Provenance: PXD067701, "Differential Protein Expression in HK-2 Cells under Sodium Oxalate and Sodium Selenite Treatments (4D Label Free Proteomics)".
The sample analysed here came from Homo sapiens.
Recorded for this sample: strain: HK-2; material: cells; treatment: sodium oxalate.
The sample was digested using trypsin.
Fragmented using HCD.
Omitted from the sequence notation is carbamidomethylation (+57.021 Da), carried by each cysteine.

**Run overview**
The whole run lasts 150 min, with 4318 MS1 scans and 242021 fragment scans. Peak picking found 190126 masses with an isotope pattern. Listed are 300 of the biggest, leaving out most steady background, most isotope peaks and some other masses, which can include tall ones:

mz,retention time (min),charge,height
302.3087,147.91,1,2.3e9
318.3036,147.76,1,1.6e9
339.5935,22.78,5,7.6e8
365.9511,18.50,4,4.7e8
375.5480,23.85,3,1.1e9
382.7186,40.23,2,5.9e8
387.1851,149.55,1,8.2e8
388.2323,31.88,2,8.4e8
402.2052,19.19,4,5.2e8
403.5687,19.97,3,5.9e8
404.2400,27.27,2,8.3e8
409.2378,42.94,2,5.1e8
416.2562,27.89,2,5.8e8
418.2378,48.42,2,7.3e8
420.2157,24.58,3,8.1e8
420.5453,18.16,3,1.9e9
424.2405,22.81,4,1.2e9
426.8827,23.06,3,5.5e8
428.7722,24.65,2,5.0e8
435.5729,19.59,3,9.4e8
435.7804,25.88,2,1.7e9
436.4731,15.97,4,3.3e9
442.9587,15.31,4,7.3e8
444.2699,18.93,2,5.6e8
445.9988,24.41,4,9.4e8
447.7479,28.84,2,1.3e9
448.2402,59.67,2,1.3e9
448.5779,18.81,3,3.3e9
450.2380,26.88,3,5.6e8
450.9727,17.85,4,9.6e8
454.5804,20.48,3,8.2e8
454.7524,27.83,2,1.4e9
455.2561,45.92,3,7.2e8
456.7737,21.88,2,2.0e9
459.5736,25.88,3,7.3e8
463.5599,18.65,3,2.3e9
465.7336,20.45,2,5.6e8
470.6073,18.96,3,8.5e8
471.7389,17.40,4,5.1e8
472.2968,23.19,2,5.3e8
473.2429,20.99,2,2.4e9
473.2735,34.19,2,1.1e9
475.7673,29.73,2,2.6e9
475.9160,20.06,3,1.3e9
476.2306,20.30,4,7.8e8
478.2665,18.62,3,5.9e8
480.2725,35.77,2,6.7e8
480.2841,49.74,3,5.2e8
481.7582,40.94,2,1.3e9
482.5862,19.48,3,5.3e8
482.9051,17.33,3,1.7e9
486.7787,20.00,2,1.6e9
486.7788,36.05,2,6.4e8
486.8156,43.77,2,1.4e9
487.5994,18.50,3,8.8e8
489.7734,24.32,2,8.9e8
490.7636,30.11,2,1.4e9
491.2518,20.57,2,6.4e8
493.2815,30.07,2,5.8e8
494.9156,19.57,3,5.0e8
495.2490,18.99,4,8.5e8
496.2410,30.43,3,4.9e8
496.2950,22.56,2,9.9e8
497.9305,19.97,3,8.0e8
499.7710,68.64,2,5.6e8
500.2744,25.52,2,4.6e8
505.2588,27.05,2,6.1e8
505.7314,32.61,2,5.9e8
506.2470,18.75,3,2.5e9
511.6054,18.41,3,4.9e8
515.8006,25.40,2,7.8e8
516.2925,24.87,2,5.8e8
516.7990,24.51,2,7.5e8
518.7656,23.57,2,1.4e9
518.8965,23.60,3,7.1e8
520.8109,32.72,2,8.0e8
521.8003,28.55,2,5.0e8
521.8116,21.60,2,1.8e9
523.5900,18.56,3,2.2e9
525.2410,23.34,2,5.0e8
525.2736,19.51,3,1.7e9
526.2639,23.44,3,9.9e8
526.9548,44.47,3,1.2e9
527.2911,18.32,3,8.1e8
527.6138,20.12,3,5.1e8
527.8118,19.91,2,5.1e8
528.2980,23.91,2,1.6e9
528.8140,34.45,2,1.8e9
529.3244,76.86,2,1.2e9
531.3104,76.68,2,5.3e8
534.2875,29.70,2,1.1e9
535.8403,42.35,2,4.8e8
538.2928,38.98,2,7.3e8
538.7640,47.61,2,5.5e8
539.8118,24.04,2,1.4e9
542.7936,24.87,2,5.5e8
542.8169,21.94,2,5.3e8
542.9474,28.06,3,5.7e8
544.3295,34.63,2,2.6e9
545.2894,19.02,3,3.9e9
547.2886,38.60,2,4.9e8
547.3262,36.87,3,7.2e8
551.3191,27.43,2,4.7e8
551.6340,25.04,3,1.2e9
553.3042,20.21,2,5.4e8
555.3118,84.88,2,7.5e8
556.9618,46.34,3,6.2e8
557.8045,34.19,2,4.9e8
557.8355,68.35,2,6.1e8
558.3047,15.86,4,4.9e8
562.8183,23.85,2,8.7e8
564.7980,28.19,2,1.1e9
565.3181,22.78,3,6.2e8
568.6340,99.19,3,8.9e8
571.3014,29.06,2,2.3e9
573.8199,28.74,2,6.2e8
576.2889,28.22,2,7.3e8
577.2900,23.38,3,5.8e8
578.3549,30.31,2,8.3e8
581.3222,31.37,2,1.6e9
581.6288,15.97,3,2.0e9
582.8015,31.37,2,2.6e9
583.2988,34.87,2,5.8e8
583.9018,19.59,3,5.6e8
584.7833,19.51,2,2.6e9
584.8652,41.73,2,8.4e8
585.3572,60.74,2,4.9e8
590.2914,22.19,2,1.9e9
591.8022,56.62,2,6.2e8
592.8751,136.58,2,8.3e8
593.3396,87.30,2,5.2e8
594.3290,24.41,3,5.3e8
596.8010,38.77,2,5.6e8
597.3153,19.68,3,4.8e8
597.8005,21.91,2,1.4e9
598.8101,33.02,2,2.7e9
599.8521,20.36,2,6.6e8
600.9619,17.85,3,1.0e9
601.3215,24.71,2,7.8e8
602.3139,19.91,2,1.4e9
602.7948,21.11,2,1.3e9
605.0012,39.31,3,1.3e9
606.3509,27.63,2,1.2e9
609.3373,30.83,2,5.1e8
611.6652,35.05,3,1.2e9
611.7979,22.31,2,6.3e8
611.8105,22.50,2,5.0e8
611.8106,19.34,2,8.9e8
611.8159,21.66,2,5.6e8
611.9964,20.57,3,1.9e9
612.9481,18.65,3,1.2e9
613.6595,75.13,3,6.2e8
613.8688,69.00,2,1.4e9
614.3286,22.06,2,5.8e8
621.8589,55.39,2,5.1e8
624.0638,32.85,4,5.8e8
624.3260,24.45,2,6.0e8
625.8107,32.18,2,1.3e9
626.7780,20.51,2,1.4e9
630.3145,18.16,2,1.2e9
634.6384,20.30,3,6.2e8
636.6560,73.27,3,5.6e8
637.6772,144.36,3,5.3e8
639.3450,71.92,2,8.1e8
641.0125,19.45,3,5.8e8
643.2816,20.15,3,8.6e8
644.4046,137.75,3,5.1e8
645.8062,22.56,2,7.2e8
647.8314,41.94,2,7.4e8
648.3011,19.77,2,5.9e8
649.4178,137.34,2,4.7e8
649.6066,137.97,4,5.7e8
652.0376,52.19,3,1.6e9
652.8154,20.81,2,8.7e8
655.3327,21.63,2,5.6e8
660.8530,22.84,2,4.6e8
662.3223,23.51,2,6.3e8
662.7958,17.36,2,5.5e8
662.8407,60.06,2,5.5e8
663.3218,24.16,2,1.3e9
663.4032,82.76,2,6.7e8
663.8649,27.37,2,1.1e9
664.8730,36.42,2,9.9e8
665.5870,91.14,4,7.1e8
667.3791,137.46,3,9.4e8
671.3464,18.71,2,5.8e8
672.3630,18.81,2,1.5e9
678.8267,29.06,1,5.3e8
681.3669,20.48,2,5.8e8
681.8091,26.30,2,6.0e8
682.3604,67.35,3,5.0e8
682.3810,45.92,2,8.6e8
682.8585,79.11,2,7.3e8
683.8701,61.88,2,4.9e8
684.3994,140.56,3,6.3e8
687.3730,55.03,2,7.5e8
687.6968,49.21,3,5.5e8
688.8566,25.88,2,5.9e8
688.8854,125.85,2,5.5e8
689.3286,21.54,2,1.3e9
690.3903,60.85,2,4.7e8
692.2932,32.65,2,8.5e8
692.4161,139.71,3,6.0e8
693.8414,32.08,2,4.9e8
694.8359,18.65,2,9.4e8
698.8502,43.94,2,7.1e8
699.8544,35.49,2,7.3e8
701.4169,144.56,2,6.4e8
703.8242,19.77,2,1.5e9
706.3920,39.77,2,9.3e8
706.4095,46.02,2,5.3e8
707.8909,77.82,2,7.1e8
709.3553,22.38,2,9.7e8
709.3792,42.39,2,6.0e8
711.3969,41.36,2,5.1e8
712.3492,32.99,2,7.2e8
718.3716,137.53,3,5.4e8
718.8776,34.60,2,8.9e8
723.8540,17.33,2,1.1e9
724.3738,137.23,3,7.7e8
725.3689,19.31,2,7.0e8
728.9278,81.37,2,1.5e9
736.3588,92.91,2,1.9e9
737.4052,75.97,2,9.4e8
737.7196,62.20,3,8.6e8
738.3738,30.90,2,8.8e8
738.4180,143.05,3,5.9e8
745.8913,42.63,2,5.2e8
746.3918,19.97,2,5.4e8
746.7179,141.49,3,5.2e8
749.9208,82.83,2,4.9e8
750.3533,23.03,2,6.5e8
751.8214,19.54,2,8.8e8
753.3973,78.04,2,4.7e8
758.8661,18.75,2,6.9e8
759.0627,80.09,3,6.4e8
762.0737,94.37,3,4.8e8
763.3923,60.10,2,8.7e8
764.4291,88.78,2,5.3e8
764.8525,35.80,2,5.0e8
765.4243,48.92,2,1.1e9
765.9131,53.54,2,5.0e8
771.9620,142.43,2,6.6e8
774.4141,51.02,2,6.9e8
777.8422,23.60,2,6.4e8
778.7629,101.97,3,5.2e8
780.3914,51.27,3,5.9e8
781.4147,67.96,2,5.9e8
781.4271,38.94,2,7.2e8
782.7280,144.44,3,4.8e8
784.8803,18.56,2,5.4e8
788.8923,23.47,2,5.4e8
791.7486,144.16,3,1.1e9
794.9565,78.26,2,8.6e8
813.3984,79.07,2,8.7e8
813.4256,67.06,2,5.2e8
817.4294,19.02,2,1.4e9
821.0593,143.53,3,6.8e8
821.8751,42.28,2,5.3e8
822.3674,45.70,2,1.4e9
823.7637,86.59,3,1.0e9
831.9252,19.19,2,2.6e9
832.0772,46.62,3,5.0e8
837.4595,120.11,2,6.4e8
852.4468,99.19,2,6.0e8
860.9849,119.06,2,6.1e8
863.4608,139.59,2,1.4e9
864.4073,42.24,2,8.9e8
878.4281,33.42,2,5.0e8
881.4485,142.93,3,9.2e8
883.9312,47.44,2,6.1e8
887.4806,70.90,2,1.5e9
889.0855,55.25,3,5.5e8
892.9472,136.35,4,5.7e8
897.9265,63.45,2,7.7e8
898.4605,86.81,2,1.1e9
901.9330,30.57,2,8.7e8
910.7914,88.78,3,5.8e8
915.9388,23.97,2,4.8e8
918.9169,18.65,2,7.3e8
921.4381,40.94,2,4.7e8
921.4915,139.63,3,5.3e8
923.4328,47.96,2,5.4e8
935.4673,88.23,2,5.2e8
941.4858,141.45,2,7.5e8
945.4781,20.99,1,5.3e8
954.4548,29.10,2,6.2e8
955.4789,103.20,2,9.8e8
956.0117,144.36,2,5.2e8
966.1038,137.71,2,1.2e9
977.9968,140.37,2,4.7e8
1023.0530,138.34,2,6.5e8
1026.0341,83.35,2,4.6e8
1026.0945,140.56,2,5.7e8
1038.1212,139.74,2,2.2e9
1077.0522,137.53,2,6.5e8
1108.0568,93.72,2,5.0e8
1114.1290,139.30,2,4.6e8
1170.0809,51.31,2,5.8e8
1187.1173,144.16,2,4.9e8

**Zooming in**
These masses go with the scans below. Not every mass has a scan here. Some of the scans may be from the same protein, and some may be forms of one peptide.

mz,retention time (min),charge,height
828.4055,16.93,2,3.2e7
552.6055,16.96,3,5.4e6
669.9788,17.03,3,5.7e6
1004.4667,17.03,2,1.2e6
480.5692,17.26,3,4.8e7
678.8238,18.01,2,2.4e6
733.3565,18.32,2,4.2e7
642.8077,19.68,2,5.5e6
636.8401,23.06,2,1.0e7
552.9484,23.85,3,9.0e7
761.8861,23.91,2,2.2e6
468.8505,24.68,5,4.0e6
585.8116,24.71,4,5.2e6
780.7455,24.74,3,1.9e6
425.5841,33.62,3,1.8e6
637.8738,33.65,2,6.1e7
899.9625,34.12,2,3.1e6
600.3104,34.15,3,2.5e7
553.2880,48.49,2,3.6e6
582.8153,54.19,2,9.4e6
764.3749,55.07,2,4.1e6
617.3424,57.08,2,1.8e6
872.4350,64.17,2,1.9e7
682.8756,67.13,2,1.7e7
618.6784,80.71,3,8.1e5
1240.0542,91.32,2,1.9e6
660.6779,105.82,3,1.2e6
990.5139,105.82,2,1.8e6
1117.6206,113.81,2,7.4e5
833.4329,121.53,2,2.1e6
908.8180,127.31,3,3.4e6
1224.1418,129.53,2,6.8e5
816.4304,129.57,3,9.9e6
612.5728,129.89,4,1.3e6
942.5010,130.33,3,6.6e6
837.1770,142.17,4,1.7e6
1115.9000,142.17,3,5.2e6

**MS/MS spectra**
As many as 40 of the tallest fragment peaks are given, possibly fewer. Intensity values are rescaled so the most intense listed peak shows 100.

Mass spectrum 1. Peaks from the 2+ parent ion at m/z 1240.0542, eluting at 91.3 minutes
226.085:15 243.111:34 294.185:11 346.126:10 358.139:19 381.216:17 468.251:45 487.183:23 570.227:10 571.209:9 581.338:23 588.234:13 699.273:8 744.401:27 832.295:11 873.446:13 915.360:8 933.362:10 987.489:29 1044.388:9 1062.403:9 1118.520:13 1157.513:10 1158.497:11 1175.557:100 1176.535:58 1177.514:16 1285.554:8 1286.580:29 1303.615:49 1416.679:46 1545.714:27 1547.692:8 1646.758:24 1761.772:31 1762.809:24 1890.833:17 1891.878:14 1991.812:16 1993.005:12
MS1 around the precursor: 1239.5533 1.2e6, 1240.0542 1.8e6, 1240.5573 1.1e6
Best match: NQDETEDTELQGMNEYLSSFK as its M+1 isotope
Est. probability: 90%
Other possibilities: n/a
Protein: Chromodomain-helicase-DNA-binding protein 4 (CHD4, Q14839)
Peaks accounted for: y2 = 294.185; y3 = 381.216; y4 = 468.251; y5 = 581.338; y6 = 744.401; y7 = 873.446; y8 = 987.489; y9 = 1118.520; y10 = 1175.557; y11 = 1303.615; y12 = 1416.679; y13 = 1545.714; y14 = 1646.758; y16 = 1890.833; b2 = 243.111; b3 = 358.139; b4 = 487.183; b5 = 588.234; b7 = 832.295; b8 = 933.362; b9 = 1062.403; y11-NH3 = 1286.580; b2-NH3 = 226.085; b5-H2O = 570.227; b5-NH3 = 571.209; b6-H2O = 699.273; b8-H2O = 915.360; b9-H2O = 1044.388; b11-H2O = 1285.554; int DET = 346.126

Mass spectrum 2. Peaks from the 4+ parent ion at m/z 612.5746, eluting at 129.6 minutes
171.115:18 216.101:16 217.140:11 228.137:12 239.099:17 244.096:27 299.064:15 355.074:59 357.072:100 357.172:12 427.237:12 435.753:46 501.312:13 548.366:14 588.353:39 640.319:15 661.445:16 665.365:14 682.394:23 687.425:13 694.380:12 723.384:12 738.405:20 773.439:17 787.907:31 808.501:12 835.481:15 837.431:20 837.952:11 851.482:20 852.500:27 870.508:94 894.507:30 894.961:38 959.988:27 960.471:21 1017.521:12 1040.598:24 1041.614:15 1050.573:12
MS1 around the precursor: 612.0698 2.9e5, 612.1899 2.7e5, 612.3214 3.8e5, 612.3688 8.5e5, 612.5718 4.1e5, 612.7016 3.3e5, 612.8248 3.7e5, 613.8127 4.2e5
Best match: AVCGFHLGYLDGEVELVSGVVAR
Est. probability: 60%
Other possibilities: n/a
Protein: Synaptic vesicle membrane protein VAT-1 homolog (VAT1, Q99536), if the peptide is right
Peaks accounted for: y6 = 588.353; y7 = 687.425; y13²⁺ = 665.365; b2 = 171.115

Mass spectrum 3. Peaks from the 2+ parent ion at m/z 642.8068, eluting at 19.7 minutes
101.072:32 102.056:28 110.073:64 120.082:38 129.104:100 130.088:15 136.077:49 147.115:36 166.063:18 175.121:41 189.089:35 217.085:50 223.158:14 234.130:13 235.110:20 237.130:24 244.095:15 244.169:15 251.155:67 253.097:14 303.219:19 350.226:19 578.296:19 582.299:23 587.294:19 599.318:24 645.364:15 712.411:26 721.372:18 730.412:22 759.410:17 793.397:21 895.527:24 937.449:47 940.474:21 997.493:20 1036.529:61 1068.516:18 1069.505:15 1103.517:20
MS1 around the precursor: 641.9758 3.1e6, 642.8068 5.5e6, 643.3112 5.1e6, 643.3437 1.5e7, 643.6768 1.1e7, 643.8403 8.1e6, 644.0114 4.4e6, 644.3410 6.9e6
Best match: SEAGFNTACVTK
Est. probability: 99%
Other possibilities: n/a
Protein: Succinate dehydrogenase [ubiquinone] flavoprotein subunit, mitochondrial (SDHA, P31040)
Peaks accounted for: y1 = 147.115; y5 = 578.296; y7 = 793.397; y8 = 940.474; y9 = 997.493; y10 = 1068.516; b2 = 217.085; y1-H2O = 129.104; y1-NH3 = 130.088; a2 = 189.089; immonium E = 102.056; immonium F = 120.082

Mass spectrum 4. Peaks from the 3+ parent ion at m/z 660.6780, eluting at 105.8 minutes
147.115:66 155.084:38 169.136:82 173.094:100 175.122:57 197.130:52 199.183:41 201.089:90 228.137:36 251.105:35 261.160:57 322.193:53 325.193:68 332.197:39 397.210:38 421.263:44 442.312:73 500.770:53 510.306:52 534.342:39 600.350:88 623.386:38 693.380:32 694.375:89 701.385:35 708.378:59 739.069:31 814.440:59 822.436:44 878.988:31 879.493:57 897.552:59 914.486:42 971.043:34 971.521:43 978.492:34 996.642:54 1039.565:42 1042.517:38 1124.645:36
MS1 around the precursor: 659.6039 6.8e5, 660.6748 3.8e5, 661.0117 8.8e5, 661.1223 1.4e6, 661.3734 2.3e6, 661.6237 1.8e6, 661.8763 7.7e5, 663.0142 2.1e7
Best match: LPADILYEDQQCLVFR
Est. probability: 99%
Other possibilities: n/a
Protein: Adenosine 5'-monophosphoramidase HINT2 (HINT2, Q9BX68)
Peaks accounted for: y1 = 175.122; y2 = 322.193; y3 = 421.263; y4 = 534.342; y5 = 694.375; y6 = 822.436; b4 = 397.210; b5 = 510.306; b6 = 623.386

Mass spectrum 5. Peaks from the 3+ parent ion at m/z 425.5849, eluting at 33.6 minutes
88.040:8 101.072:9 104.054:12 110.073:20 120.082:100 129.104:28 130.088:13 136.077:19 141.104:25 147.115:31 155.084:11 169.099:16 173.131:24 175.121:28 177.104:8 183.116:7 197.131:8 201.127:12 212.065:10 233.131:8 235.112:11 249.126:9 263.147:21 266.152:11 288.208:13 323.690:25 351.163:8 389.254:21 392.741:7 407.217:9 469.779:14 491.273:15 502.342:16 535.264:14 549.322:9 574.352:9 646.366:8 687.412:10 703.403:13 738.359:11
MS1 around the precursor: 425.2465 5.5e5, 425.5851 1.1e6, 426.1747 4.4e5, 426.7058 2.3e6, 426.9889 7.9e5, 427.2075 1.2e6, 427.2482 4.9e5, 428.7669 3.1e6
Best match: APPAPGPGQLTLR
Est. probability: 99%
Other possibilities: n/a
Protein: Synaptic vesicle membrane protein VAT-1 homolog (VAT1, Q99536)
Peaks accounted for: y1 = 175.121; y2 = 288.208; y3 = 389.254; y4 = 502.342; y7²⁺ = 392.741; y9²⁺ = 469.779; b2 = 169.099; b3 = 266.152; a2 = 141.104; immonium Q = 101.072

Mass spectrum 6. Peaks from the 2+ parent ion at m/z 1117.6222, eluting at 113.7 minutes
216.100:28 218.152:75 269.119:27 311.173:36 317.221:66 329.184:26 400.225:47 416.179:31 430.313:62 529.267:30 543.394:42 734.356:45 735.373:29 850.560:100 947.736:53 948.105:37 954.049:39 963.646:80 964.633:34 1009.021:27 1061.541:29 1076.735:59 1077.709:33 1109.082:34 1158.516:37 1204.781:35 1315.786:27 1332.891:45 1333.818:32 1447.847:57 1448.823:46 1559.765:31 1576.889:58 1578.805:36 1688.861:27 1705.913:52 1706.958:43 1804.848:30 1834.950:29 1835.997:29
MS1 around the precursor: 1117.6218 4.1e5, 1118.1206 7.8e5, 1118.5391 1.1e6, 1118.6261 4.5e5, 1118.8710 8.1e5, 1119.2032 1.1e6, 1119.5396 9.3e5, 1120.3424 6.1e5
Best match: ISQAEEEDQQLLGHLLLVAK
Est. probability: 99%
Other possibilities: n/a
Protein: Adenosine 5'-monophosphoramidase HINT2 (HINT2, Q9BX68)
Peaks accounted for: y2 = 218.152; y3 = 317.221; y4 = 430.313; y5 = 543.394; y8 = 850.560; y9 = 963.646; y10 = 1076.735; y11 = 1204.781; y13 = 1447.847; y14 = 1576.889; b3 = 329.184; b4 = 400.225; b5 = 529.267; b10 = 1158.516; b18²⁺ = 1009.021; b3-H2O = 311.173; precursor-NH3²⁺ = 1109.082; int SQ = 216.100; int SQAE = 416.179

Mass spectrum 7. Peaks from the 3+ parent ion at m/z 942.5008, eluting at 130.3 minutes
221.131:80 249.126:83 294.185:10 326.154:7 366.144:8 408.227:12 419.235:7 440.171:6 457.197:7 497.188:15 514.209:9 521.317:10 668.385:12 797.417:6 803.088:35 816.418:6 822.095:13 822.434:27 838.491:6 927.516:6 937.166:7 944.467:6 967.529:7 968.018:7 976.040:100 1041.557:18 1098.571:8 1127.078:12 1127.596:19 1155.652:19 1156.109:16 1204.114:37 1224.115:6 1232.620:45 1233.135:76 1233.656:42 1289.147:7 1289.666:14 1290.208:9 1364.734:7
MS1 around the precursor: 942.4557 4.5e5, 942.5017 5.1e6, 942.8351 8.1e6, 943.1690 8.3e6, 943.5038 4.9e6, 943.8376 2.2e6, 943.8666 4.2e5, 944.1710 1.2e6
Best match: TFIGPGGNMPGYLRPETAQGIFLNFK
Est. probability: 99%
Other possibilities: n/a
Protein: Glycine--tRNA ligase (GARS1, P41250)
Peaks accounted for: y2 = 294.185; y3 = 408.227; y4 = 521.317; y5 = 668.385; y7 = 838.491; y12 = 1364.734; y16²⁺ = 927.516; y17²⁺ = 976.040; y18²⁺ = 1041.557; y19²⁺ = 1098.571; y20²⁺ = 1127.078; y22²⁺ = 1204.114; y23²⁺ = 1232.620; y23³⁺ = 822.095; b2 = 249.126; b4 = 419.235; y17-NH3²⁺ = 967.529; y23-NH3²⁺ = 1224.115; a2 = 221.131; y23³⁺+i = 822.434

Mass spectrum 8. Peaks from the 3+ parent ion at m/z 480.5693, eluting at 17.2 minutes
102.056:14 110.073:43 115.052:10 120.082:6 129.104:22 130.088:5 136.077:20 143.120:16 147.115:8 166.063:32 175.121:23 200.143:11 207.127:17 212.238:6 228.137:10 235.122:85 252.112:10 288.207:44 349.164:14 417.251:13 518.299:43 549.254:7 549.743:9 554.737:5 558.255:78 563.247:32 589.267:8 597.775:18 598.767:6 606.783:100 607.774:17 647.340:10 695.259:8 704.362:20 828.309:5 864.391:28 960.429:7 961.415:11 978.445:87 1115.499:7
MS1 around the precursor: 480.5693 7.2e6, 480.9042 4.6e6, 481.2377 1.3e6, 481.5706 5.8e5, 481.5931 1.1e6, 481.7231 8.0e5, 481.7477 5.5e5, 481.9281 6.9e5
Best match: GGIPHNCGETELR
Est. probability: 99%
Other possibilities: n/a
Protein: DAZ-associated protein 1 (DAZAP1, Q96EP5)
Peaks accounted for: y1 = 175.121; y2 = 288.207; y3 = 417.251; y4 = 518.299; y5 = 647.340; y6 = 704.362; y7 = 864.391; y8 = 978.445; y9 = 1115.499; y9²⁺ = 558.255; y10²⁺ = 606.783; b2 = 115.052; b3 = 228.137; y8-H2O = 960.429; y8-NH3 = 961.415; y9-H2O²⁺ = 549.254; y9-NH3²⁺ = 549.743; y10-H2O²⁺ = 597.775; a3 = 200.143; int PH-CO = 207.127; int PH = 235.122; int HN = 252.112; int PHN = 349.164; immonium E = 102.056; immonium H = 110.073

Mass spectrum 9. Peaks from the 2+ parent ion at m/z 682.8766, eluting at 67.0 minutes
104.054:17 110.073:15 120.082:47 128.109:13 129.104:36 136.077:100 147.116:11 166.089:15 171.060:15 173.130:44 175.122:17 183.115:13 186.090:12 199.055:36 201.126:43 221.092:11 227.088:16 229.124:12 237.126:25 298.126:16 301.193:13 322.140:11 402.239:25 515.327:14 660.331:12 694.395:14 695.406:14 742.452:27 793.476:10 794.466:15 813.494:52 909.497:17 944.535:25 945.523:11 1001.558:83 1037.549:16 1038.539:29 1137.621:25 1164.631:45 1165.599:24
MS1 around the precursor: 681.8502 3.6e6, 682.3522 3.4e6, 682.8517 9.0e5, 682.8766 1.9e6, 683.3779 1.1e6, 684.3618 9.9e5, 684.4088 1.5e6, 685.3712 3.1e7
Best match: VTYGMANLLTGPK
Est. probability: 99%
Other possibilities: n/a
Protein: Synaptic vesicle membrane protein VAT-1 homolog (VAT1, Q99536)
Peaks accounted for: y1 = 147.116; y3 = 301.193; y4 = 402.239; y5 = 515.327; y7 = 742.452; y8 = 813.494; y9 = 944.535; y10 = 1001.558; y11 = 1164.631; b2 = 201.126; y1-H2O = 129.104; b2-H2O = 183.115; a2 = 173.130; int AN = 186.090; immonium M = 104.054; immonium Y = 136.077

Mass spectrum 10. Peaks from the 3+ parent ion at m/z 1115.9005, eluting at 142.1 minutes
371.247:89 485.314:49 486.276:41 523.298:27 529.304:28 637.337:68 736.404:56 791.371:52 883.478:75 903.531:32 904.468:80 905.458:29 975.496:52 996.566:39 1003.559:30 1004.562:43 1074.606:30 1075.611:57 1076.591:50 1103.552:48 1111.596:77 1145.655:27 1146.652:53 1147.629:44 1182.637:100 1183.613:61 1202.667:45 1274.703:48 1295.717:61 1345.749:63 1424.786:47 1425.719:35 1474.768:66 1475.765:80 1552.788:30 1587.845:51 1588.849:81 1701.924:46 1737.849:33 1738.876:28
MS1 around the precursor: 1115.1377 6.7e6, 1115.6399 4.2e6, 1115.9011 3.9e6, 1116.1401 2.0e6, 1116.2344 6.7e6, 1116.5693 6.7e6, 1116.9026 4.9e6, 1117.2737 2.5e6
Best match: KSEMESVLAQLDNYGQQELADLFVNYNVK
Est. probability: 90%
Other possibilities: n/a
Protein: Glycine--tRNA ligase (GARS1, P41250)
Peaks accounted for: y4 = 523.298; y5 = 637.337; y6 = 736.404; y7 = 883.478; y8 = 996.566; y9 = 1111.596; y10 = 1182.637; y11 = 1295.717; b7 = 791.371; b8 = 904.468; b9 = 975.496; b10 = 1103.552
Apparently also in the isolation window: ATTAALLLEAQAATGFLVDPVR/2 at m/z 1114.64, with y3 = 371.247; y4 = 486.276; b6 = 529.304; y10 = 1074.606

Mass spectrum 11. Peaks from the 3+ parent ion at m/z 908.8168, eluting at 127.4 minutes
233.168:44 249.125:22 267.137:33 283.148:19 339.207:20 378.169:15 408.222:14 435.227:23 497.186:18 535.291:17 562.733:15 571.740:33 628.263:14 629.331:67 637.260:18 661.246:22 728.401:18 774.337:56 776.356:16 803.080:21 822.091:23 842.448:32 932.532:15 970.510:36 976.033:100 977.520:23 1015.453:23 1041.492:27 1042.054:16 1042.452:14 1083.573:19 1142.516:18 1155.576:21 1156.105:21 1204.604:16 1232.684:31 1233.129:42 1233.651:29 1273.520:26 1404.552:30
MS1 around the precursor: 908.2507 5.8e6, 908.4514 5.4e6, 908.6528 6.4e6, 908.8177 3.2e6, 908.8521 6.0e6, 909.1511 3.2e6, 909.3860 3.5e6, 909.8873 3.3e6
Best match: FIGPGGNMPGYLRPETAQGIFLNFK
Est. probability: 45%
Other possibilities: n/a
Protein: Glycine--tRNA ligase (GARS1, P41250), if the peptide is right
Peaks accounted for: y3 = 408.222; y17²⁺ = 976.033; y21²⁺ = 1155.576; y22³⁺ = 803.080; y23³⁺ = 822.091; b12 = 1204.604; a2 = 233.168

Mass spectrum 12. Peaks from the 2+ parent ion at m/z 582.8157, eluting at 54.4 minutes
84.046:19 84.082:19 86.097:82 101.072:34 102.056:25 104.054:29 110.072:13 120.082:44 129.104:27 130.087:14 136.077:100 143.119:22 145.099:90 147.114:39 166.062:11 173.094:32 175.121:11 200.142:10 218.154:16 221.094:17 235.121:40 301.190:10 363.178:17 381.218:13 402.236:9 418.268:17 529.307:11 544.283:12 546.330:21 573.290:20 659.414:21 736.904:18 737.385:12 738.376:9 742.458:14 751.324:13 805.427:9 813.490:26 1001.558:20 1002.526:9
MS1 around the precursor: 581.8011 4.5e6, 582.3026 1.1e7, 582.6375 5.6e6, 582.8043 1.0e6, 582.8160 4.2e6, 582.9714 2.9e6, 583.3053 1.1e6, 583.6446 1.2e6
Against scan 9, the neutral mass is about 200.12 Da lighter. Recurring here: that scan's y1, y3, y4, y7, y8 and y10.
Best match: YGMANLLTGPK
Est. probability: 99%
Other possibilities: n/a
Protein: Synaptic vesicle membrane protein VAT-1 homolog (VAT1, Q99536)
Peaks accounted for: y1 = 147.114; y3 = 301.190; y4 = 402.236; y7 = 742.458; y8 = 813.490; y10 = 1001.558; b2 = 221.094; y1-H2O = 129.104; y1-NH3 = 130.087; immonium K-NH3 = 84.082; immonium L/I = 86.097; immonium M = 104.054; immonium Y = 136.077

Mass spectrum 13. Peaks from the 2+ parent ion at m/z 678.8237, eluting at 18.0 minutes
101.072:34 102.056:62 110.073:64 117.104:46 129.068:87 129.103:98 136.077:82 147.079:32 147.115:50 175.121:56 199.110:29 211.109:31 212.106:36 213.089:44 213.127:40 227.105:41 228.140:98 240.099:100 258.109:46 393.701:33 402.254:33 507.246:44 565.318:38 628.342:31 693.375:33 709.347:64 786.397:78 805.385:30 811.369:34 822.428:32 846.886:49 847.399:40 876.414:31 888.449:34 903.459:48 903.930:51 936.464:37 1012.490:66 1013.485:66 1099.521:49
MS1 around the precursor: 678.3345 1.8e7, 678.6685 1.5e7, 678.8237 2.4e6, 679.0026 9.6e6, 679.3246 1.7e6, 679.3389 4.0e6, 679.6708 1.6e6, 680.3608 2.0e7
Best match: EQYNEQYGAVR
Est. probability: 99%
Other possibilities: n/a
Protein: RNA-binding protein 4 (RBM4, Q9BWF3) (or a close relative)
Peaks accounted for: y1 = 175.121; y4 = 402.254; y5 = 565.318; y6 = 693.375; y7 = 822.428; y8 = 936.464; y9 = 1099.521; b2 = 258.109; y7-NH3 = 805.385; b2-H2O = 240.099; a1 = 102.056; immonium Q = 101.072; immonium Y = 136.077

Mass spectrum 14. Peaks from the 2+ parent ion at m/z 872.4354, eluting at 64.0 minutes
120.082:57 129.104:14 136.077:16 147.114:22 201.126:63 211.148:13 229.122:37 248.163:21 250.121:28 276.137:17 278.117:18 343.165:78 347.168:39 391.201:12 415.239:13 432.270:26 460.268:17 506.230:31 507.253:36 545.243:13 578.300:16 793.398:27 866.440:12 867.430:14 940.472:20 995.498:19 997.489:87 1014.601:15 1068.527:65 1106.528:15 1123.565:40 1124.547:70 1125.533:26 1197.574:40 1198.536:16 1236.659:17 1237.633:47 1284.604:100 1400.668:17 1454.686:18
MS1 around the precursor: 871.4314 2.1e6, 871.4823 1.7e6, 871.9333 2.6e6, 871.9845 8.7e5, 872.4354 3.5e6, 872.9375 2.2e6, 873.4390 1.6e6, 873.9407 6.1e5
Compared with scan 3, the neutral mass is about 459.26 Da heavier. The peaks in common include that scan's y1, y5, y7, y8, y9 and y10.
Best match: AAFGLSEAGFNTACVTK
Est. probability: 99%
Other possibilities: n/a
Protein: Succinate dehydrogenase [ubiquinone] flavoprotein subunit, mitochondrial (SDHA, P31040)
Peaks accounted for: y1 = 147.114; y2 = 248.163; y4 = 507.253; y5 = 578.300; y7 = 793.398; y8 = 940.472; y9 = 997.489; y10 = 1068.527; y11 = 1197.574; y12 = 1284.604; y14 = 1454.686; b4 = 347.168; b5 = 460.268; y1-H2O = 129.104; int LS = 201.126; int AFG = 276.137; immonium F = 120.082

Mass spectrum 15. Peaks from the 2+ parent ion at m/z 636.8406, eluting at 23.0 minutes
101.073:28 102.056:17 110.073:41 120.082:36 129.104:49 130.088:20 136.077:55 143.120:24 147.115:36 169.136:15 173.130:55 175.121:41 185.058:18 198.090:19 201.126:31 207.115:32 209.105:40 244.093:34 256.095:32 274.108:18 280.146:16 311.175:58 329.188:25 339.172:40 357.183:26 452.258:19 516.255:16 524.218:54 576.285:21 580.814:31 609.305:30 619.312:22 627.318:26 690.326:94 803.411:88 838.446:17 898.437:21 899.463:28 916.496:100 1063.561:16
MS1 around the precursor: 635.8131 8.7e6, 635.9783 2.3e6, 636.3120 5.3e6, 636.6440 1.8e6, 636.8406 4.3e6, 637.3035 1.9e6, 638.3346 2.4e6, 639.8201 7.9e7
Best match: EGGILINSQGER
Est. probability: 90%
Other possibilities: n/a
Protein: Succinate dehydrogenase [ubiquinone] flavoprotein subunit, mitochondrial (SDHA, P31040)
Peaks accounted for: y1 = 175.121; y5 = 576.285; y6 = 690.326; y7 = 803.411; y8 = 916.496; b3 = 244.093; b4 = 357.183; y8-NH3 = 899.463; b4-H2O = 339.172; b5-H2O = 452.258; a1 = 102.056; a4 = 329.188; immonium Q = 101.073

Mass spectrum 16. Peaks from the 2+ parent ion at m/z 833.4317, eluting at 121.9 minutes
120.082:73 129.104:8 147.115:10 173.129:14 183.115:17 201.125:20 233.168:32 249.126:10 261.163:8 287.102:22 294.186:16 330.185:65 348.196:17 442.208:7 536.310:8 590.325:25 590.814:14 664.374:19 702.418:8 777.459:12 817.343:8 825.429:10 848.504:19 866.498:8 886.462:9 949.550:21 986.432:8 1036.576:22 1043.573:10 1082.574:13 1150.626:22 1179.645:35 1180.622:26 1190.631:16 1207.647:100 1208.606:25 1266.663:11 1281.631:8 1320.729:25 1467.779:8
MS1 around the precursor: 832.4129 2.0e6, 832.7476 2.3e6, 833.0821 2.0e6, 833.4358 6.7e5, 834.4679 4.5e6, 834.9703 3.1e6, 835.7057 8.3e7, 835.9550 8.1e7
Best match: GNDLSPPVSFNLMFK
Est. probability: 99%
Other possibilities: n/a
Protein: Glycine--tRNA ligase (GARS1, P41250)
Peaks accounted for: y1 = 147.115; y2 = 294.186; y7 = 886.462; y9 = 1082.574; y10 = 1179.645; y10²⁺ = 590.325; y11 = 1266.663; b3 = 287.102; y1-H2O = 129.104; immonium F = 120.082

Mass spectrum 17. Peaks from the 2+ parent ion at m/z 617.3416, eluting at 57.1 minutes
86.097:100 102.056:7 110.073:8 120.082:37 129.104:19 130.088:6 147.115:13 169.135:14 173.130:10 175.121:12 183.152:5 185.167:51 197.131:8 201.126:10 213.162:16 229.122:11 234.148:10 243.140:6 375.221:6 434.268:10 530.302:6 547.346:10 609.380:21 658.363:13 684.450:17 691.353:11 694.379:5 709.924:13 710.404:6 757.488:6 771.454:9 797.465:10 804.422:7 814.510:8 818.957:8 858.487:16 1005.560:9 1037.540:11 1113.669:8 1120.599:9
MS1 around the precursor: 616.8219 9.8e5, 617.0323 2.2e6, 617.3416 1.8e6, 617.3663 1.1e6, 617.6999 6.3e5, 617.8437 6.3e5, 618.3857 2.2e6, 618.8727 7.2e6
Best match: IDFSLQNQLR
Est. probability: 99%
Other possibilities: n/a
Protein: Protein flightless-1 homolog (FLII, Q13045)
Peaks accounted for: y1 = 175.121; y4 = 530.302; y5 = 658.363; y6 = 771.454; y7 = 858.487; y8 = 1005.560; y9 = 1120.599; b2 = 229.122; a2 = 201.126; immonium L/I = 86.097; immonium F = 120.082

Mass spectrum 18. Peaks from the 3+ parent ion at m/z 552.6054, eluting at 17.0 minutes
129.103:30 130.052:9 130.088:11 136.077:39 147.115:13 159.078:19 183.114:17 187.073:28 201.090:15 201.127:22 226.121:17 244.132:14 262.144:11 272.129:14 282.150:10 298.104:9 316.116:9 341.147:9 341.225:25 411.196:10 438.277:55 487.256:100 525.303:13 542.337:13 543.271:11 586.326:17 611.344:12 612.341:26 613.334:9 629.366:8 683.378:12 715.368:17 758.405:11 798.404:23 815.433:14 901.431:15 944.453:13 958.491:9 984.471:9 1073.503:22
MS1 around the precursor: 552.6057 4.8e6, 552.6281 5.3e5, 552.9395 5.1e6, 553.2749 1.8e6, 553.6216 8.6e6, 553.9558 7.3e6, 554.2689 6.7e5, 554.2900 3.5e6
Best match: EVAEAATGEDASSPPPK
Est. probability: 99%
Other possibilities: n/a
Protein: Synaptic vesicle membrane protein VAT-1 homolog (VAT1, Q99536)
Peaks accounted for: y1 = 147.115; y3 = 341.225; y4 = 438.277; y5 = 525.303; y6 = 612.341; y7 = 683.378; y8 = 798.404; y10 = 984.471; y11²⁺ = 543.271; y1-H2O = 129.103; y1-NH3 = 130.088; b3-H2O = 282.150; b4-H2O = 411.196; a2 = 201.127; int AAT-H2O = 226.121; int AAT = 244.132; int AEA = 272.129; int EDA-H2O = 298.104; int EDA = 316.116

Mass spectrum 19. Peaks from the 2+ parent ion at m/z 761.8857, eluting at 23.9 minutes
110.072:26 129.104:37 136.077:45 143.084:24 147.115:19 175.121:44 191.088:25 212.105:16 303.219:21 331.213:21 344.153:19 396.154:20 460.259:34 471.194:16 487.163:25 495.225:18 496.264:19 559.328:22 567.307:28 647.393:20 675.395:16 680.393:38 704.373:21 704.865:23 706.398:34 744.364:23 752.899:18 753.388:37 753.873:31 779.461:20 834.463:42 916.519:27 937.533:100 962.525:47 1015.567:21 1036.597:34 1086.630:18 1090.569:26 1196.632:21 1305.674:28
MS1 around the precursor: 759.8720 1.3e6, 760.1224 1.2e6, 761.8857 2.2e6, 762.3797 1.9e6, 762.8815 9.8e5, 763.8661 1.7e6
Best match: DPNCVGTVLASRPH
Est. probability: 99%
Other possibilities: n/a
Protein: DAZ-associated protein 1 (DAZAP1, Q96EP5)
Peaks accounted for: y4 = 496.264; y5 = 567.307; y6 = 680.393; y7 = 779.461; y9 = 937.533; y10 = 1036.597; y11 = 1196.632; y13²⁺ = 704.373; b4 = 487.163; y9-H2O²⁺ = 460.259; immonium H = 110.072

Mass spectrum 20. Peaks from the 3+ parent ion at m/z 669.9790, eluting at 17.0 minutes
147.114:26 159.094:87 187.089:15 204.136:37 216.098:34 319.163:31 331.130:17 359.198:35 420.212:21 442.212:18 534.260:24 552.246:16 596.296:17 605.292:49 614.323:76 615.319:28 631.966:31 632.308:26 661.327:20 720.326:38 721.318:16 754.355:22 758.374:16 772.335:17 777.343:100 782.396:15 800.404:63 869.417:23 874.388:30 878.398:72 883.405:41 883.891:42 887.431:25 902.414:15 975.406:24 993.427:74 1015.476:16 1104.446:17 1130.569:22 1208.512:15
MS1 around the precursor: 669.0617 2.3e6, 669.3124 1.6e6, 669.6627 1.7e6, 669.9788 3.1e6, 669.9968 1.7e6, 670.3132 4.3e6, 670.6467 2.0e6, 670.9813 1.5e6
Best match: KTEPSAWSQDTGDANTN(deam)GK
Est. probability: 99%
Other possibilities: n/a
Protein: Protein LYRIC (MTDH, Q86UE4)
Peaks accounted for: y1 = 147.114; y2 = 204.136; y3 = 319.163; y4 = 420.212; y5 = 534.260; y6 = 605.292; y7 = 720.326; y8 = 777.343; y9 = 878.398; y10 = 993.427; y12 = 1208.512; b3 = 359.198; b6 = 614.323; b7 = 800.404; b8 = 887.431; b9 = 1015.476; y10-H2O = 975.406; y11-NH3 = 1104.446; y11-H2O²⁺ = 552.246; b6-H2O = 596.296; b7-H2O = 782.396; b8-H2O = 869.417; int SQ = 216.098; int SQD = 331.130; int PSAW = 442.212; immonium W = 159.094

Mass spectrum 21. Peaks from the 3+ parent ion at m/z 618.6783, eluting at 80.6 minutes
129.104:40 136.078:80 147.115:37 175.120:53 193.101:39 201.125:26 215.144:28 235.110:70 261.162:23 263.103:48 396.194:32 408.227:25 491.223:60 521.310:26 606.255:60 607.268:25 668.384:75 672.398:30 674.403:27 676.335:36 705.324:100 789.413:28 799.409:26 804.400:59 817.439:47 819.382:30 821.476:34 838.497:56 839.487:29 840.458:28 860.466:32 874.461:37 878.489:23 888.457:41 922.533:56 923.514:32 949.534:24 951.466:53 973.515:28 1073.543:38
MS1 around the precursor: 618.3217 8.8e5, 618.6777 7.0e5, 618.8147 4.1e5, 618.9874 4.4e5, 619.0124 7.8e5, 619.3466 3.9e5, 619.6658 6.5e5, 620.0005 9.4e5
Relative to scan 7, this peptide measures about 971.47 Da lighter. The peaks in common include scan 7's y3, y4, y5 and y7.
Best match: GYLRPETAQGIFLNFK
Est. probability: 90%
Other possibilities: n/a
Protein: Glycine--tRNA ligase (GARS1, P41250)
Peaks accounted for: y1 = 147.115; y3 = 408.227; y4 = 521.310; y4²⁺ = 261.162; y5 = 668.384; y7 = 838.497; b7 = 817.439; b8 = 888.457; b10 = 1073.543; y1-H2O = 129.104; y7-NH3 = 821.476; y8-NH3 = 949.534; b7-H2O = 799.409; a2 = 193.101; a8 = 860.466; immonium Y = 136.078

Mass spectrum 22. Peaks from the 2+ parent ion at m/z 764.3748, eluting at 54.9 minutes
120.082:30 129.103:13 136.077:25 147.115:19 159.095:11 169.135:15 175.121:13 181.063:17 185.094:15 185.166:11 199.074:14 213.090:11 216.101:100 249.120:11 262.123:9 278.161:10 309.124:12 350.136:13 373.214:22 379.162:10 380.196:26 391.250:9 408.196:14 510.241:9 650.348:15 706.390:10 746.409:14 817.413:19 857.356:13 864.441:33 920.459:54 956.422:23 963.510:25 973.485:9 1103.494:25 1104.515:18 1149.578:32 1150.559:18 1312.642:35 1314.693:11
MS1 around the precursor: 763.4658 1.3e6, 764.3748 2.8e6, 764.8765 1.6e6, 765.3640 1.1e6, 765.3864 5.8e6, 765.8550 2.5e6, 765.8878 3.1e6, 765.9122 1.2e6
Best match: SQYGEVVDCVIMK
Est. probability: 99%
Other possibilities: n/a
Protein: DAZ-associated protein 1 (DAZAP1, Q96EP5)
Peaks accounted for: y1 = 147.115; y5 = 650.348; y7 = 864.441; y8 = 963.510; y10 = 1149.578; y11 = 1312.642; b2 = 216.101; b3 = 379.162; y1-H2O = 129.103; b2-NH3 = 199.074; int YGE = 350.136; immonium Y = 136.077

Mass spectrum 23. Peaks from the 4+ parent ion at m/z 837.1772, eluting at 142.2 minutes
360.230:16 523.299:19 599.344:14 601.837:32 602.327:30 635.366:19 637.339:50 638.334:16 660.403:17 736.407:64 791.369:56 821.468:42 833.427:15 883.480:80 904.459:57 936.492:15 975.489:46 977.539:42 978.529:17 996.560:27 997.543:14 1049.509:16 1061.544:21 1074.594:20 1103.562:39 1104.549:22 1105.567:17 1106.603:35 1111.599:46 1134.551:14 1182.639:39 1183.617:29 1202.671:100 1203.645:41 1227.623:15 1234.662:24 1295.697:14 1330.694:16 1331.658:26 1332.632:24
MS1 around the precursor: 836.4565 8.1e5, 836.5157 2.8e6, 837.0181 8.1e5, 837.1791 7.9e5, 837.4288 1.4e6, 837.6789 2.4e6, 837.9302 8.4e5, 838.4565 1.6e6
Same neutral mass as scan 10, at another charge and at about the same time. The peaks in common include scan 10's y4, y5, y6, y7, y8, y9, y10 and y11.
Best match: KSEMESVLAQLDNYGQQELADLFVNYNVK
Est. probability: 90%
Other possibilities: n/a
Protein: Glycine--tRNA ligase (GARS1, P41250)
Peaks accounted for: y3 = 360.230; y4 = 523.299; y5 = 637.339; y6 = 736.407; y7 = 883.480; y8 = 996.560; y9 = 1111.599; y10 = 1182.639; y11 = 1295.697; b7 = 791.369; b8 = 904.459; b9 = 975.489; b10 = 1103.562; b12 = 1331.658

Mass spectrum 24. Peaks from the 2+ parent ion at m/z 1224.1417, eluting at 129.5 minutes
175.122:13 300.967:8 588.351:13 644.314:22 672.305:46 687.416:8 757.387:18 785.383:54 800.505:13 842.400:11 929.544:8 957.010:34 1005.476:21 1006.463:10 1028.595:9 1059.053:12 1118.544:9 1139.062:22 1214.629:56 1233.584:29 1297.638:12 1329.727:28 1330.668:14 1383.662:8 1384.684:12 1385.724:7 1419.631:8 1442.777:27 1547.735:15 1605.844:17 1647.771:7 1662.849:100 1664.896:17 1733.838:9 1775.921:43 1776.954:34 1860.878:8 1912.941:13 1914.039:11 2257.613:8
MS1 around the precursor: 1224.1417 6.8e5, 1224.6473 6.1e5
Best match: AVCGFHLGYLDGEVELVSGVVAR
Est. probability: 99%
Other possibilities: n/a
Protein: Synaptic vesicle membrane protein VAT-1 homolog (VAT1, Q99536)
Peaks accounted for: y1 = 175.122; y6 = 588.351; y7 = 687.416; y8 = 800.505; y9 = 929.544; y10 = 1028.595; y13 = 1329.727; y14 = 1442.777; y15 = 1605.844; y16 = 1662.849; y17 = 1775.921; y18²⁺ = 957.010; y20²⁺ = 1059.053; y21²⁺ = 1139.062; b6 = 672.305; b7 = 785.383; b8 = 842.400; b9 = 1005.476; b10 = 1118.544; b11 = 1233.584; b13 = 1419.631; b15 = 1647.771; a7 = 757.387

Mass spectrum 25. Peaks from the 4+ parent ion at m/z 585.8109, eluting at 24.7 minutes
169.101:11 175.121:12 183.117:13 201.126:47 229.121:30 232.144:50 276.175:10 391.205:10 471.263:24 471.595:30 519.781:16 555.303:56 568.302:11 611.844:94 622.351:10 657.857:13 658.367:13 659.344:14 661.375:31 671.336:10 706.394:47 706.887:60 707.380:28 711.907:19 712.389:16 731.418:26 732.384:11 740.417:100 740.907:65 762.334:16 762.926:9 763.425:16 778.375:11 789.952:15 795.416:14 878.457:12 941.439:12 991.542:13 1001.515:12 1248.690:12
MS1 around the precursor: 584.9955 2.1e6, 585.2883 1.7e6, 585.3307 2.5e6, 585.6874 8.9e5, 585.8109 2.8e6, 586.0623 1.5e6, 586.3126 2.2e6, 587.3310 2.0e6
Best match: FKDPNCVGTVLASRPHTLDGR
Est. probability: 99%
Other possibilities: n/a
Protein: DAZ-associated protein 1 (DAZAP1, Q96EP5)
Peaks accounted for: y1 = 175.121; y2 = 232.144; y7 = 795.416; y9²⁺ = 519.781; y10²⁺ = 555.303; y11²⁺ = 611.844; y12²⁺ = 661.375; y13²⁺ = 711.907; y14²⁺ = 740.417; y15²⁺ = 789.952; b2 = 276.175; b3 = 391.205; b6 = 762.334; y14-H2O²⁺ = 731.418; int TV-H2O = 183.117; int TV = 201.126; int LD = 229.121

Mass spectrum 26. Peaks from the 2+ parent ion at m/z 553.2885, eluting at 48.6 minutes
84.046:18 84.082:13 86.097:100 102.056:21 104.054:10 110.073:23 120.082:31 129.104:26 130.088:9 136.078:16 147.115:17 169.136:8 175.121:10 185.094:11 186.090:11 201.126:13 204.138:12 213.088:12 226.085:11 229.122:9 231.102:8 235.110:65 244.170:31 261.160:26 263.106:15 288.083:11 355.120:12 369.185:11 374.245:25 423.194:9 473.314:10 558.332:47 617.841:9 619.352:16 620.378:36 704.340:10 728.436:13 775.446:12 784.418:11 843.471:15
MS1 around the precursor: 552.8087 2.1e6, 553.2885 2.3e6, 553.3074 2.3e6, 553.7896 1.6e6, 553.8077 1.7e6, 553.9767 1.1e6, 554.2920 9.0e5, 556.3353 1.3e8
Best match: DFDGLPSGIGK
Est. probability: 99%
Other possibilities: n/a
Protein: Protein flightless-1 homolog (FLII, Q13045)
Peaks accounted for: y1 = 147.115; y2 = 204.138; y4 = 374.245; y6 = 558.332; y8 = 728.436; y9 = 843.471; b2 = 263.106; y1-H2O = 129.104; y1-NH3 = 130.088; a2 = 235.110; int PS = 185.094; immonium K-NH3 = 84.082; immonium L/I = 86.097; immonium F = 120.082

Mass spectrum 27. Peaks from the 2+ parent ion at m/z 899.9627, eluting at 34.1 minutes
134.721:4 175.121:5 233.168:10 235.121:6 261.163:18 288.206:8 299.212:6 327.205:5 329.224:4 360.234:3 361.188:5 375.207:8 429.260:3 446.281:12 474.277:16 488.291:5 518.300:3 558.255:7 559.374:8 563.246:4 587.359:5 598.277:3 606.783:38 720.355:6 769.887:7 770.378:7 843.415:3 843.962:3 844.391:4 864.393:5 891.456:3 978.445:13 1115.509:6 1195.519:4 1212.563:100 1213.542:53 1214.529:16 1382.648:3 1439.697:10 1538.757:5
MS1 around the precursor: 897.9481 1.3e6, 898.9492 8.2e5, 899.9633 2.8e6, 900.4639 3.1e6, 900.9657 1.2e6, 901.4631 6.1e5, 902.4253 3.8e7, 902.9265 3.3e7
Against scan 8, this peptide measures about 359.22 Da heavier. Recurring here: that scan's y1, y2, y4, y7, y8, y9, y9²⁺ and y10²⁺. Moved by the same mass: that scan's b2 to 474.277 (b5 here), b3 to 587.359 (b6 here).
Best match: IFVGGIPHNCGETELR
Est. probability: 99%
Other possibilities: n/a
Protein: DAZ-associated protein 1 (DAZAP1, Q96EP5)
Peaks accounted for: y1 = 175.121; y2 = 288.206; y4 = 518.300; y7 = 864.393; y8 = 978.445; y9 = 1115.509; y9²⁺ = 558.255; y10 = 1212.563; y10²⁺ = 606.783; y13 = 1439.697; y13²⁺ = 720.355; y14 = 1538.757; y14²⁺ = 769.887; y15²⁺ = 843.415; b2 = 261.163; b3 = 360.234; b5 = 474.277; b6 = 587.359; y10-NH3 = 1195.519; y10-NH3²⁺ = 598.277; a2 = 233.168; a5 = 446.281; precursor-NH3²⁺ = 891.456; int PH = 235.121; int VGGI = 327.205; int FVGG = 361.188

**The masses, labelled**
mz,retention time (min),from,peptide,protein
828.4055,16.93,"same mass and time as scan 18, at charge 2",EVAEAATGEDASSPPPK,VAT1
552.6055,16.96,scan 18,EVAEAATGEDASSPPPK,VAT1
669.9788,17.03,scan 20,KTEPSAWSQDTGDANTN(deam)GK,MTDH
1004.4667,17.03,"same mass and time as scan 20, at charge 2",KTEPSAWSQDTGDANTN(deam)GK,MTDH
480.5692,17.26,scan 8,GGIPHNCGETELR,DAZAP1
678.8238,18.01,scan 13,EQYNEQYGAVR,RBM4 (or a close relative)
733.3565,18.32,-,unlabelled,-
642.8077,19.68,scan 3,SEAGFNTACVTK,SDHA
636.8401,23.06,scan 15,EGGILINSQGER,SDHA
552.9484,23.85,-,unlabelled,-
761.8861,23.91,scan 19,DPNCVGTVLASRPH,DAZAP1
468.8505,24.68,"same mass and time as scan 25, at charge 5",FKDPNCVGTVLASRPHTLDGR,DAZAP1
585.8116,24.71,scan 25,FKDPNCVGTVLASRPHTLDGR,DAZAP1
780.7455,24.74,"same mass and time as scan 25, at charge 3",FKDPNCVGTVLASRPHTLDGR,DAZAP1
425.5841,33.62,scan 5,APPAPGPGQLTLR,VAT1
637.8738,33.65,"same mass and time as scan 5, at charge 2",APPAPGPGQLTLR,VAT1
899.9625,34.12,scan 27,IFVGGIPHNCGETELR,DAZAP1
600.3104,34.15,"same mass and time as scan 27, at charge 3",IFVGGIPHNCGETELR,DAZAP1
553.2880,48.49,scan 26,DFDGLPSGIGK,FLII
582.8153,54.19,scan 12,YGMANLLTGPK,VAT1
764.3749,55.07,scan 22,SQYGEVVDCVIMK,DAZAP1
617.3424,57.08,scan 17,IDFSLQNQLR,FLII
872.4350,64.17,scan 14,AAFGLSEAGFNTACVTK,SDHA
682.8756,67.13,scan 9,VTYGMANLLTGPK,VAT1
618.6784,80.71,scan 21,GYLRPETAQGIFLNFK,GARS1
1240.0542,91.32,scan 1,NQDETEDTELQGMNEYLSSFK as its M+1 isotope,CHD4
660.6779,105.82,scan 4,LPADILYEDQQCLVFR,HINT2
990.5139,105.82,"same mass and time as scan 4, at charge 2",LPADILYEDQQCLVFR,HINT2
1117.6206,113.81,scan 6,ISQAEEEDQQLLGHLLLVAK,HINT2
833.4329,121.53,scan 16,GNDLSPPVSFNLMFK,GARS1
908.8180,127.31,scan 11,FIGPGGNMPGYLRPETAQGIFLNFK (only a guess),"GARS1, if the peptide is right"
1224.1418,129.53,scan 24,AVCGFHLGYLDGEVELVSGVVAR,VAT1
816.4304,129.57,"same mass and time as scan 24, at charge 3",AVCGFHLGYLDGEVELVSGVVAR,VAT1
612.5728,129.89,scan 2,AVCGFHLGYLDGEVELVSGVVAR (uncertain),"VAT1, if the peptide is right"
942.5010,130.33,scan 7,TFIGPGGNMPGYLRPETAQGIFLNFK,GARS1
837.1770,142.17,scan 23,KSEMESVLAQLDNYGQQELADLFVNYNVK,GARS1
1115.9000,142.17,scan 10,KSEMESVLAQLDNYGQQELADLFVNYNVK,GARS1

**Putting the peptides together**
- Scans 3, 14 and 15: 3 peptides of Succinate dehydrogenase [ubiquinone] flavoprotein subunit, mitochondrial (SDHA, P31040). These scans cover residues 76-92 and 314-325 of its 664 residues.
- Scans 4 and 6: 2 peptides of Adenosine 5'-monophosphoramidase HINT2 (HINT2, Q9BX68). These scans cover residues 64-79 and 100-119 of its 163 residues.
- Scans 5, 9, 12, 18 and 24: 5 peptides of Synaptic vesicle membrane protein VAT-1 homolog (VAT1, Q99536). These scans cover residues 6-22, 70-82, 283-295 and 322-344 of its 393 residues. Scan 2 may belong here too.
- Scans 7, 10, 16, 21 and 23: 4 peptides of Glycine--tRNA ligase (GARS1, P41250). These scans cover residues 236-264 and 269-309 of its 739 residues. Scan 11 may belong here too.
- Scans 8, 19, 22, 25 and 27: 5 peptides of DAZ-associated protein 1 (DAZAP1, Q96EP5). These scans cover residues 31-43, 58-78 and 115-130 of its 407 residues.
- Scans 17 and 26: 2 peptides of Protein flightless-1 homolog (FLII, Q13045). These scans cover residues 305-315 and 392-401 of its 1269 residues.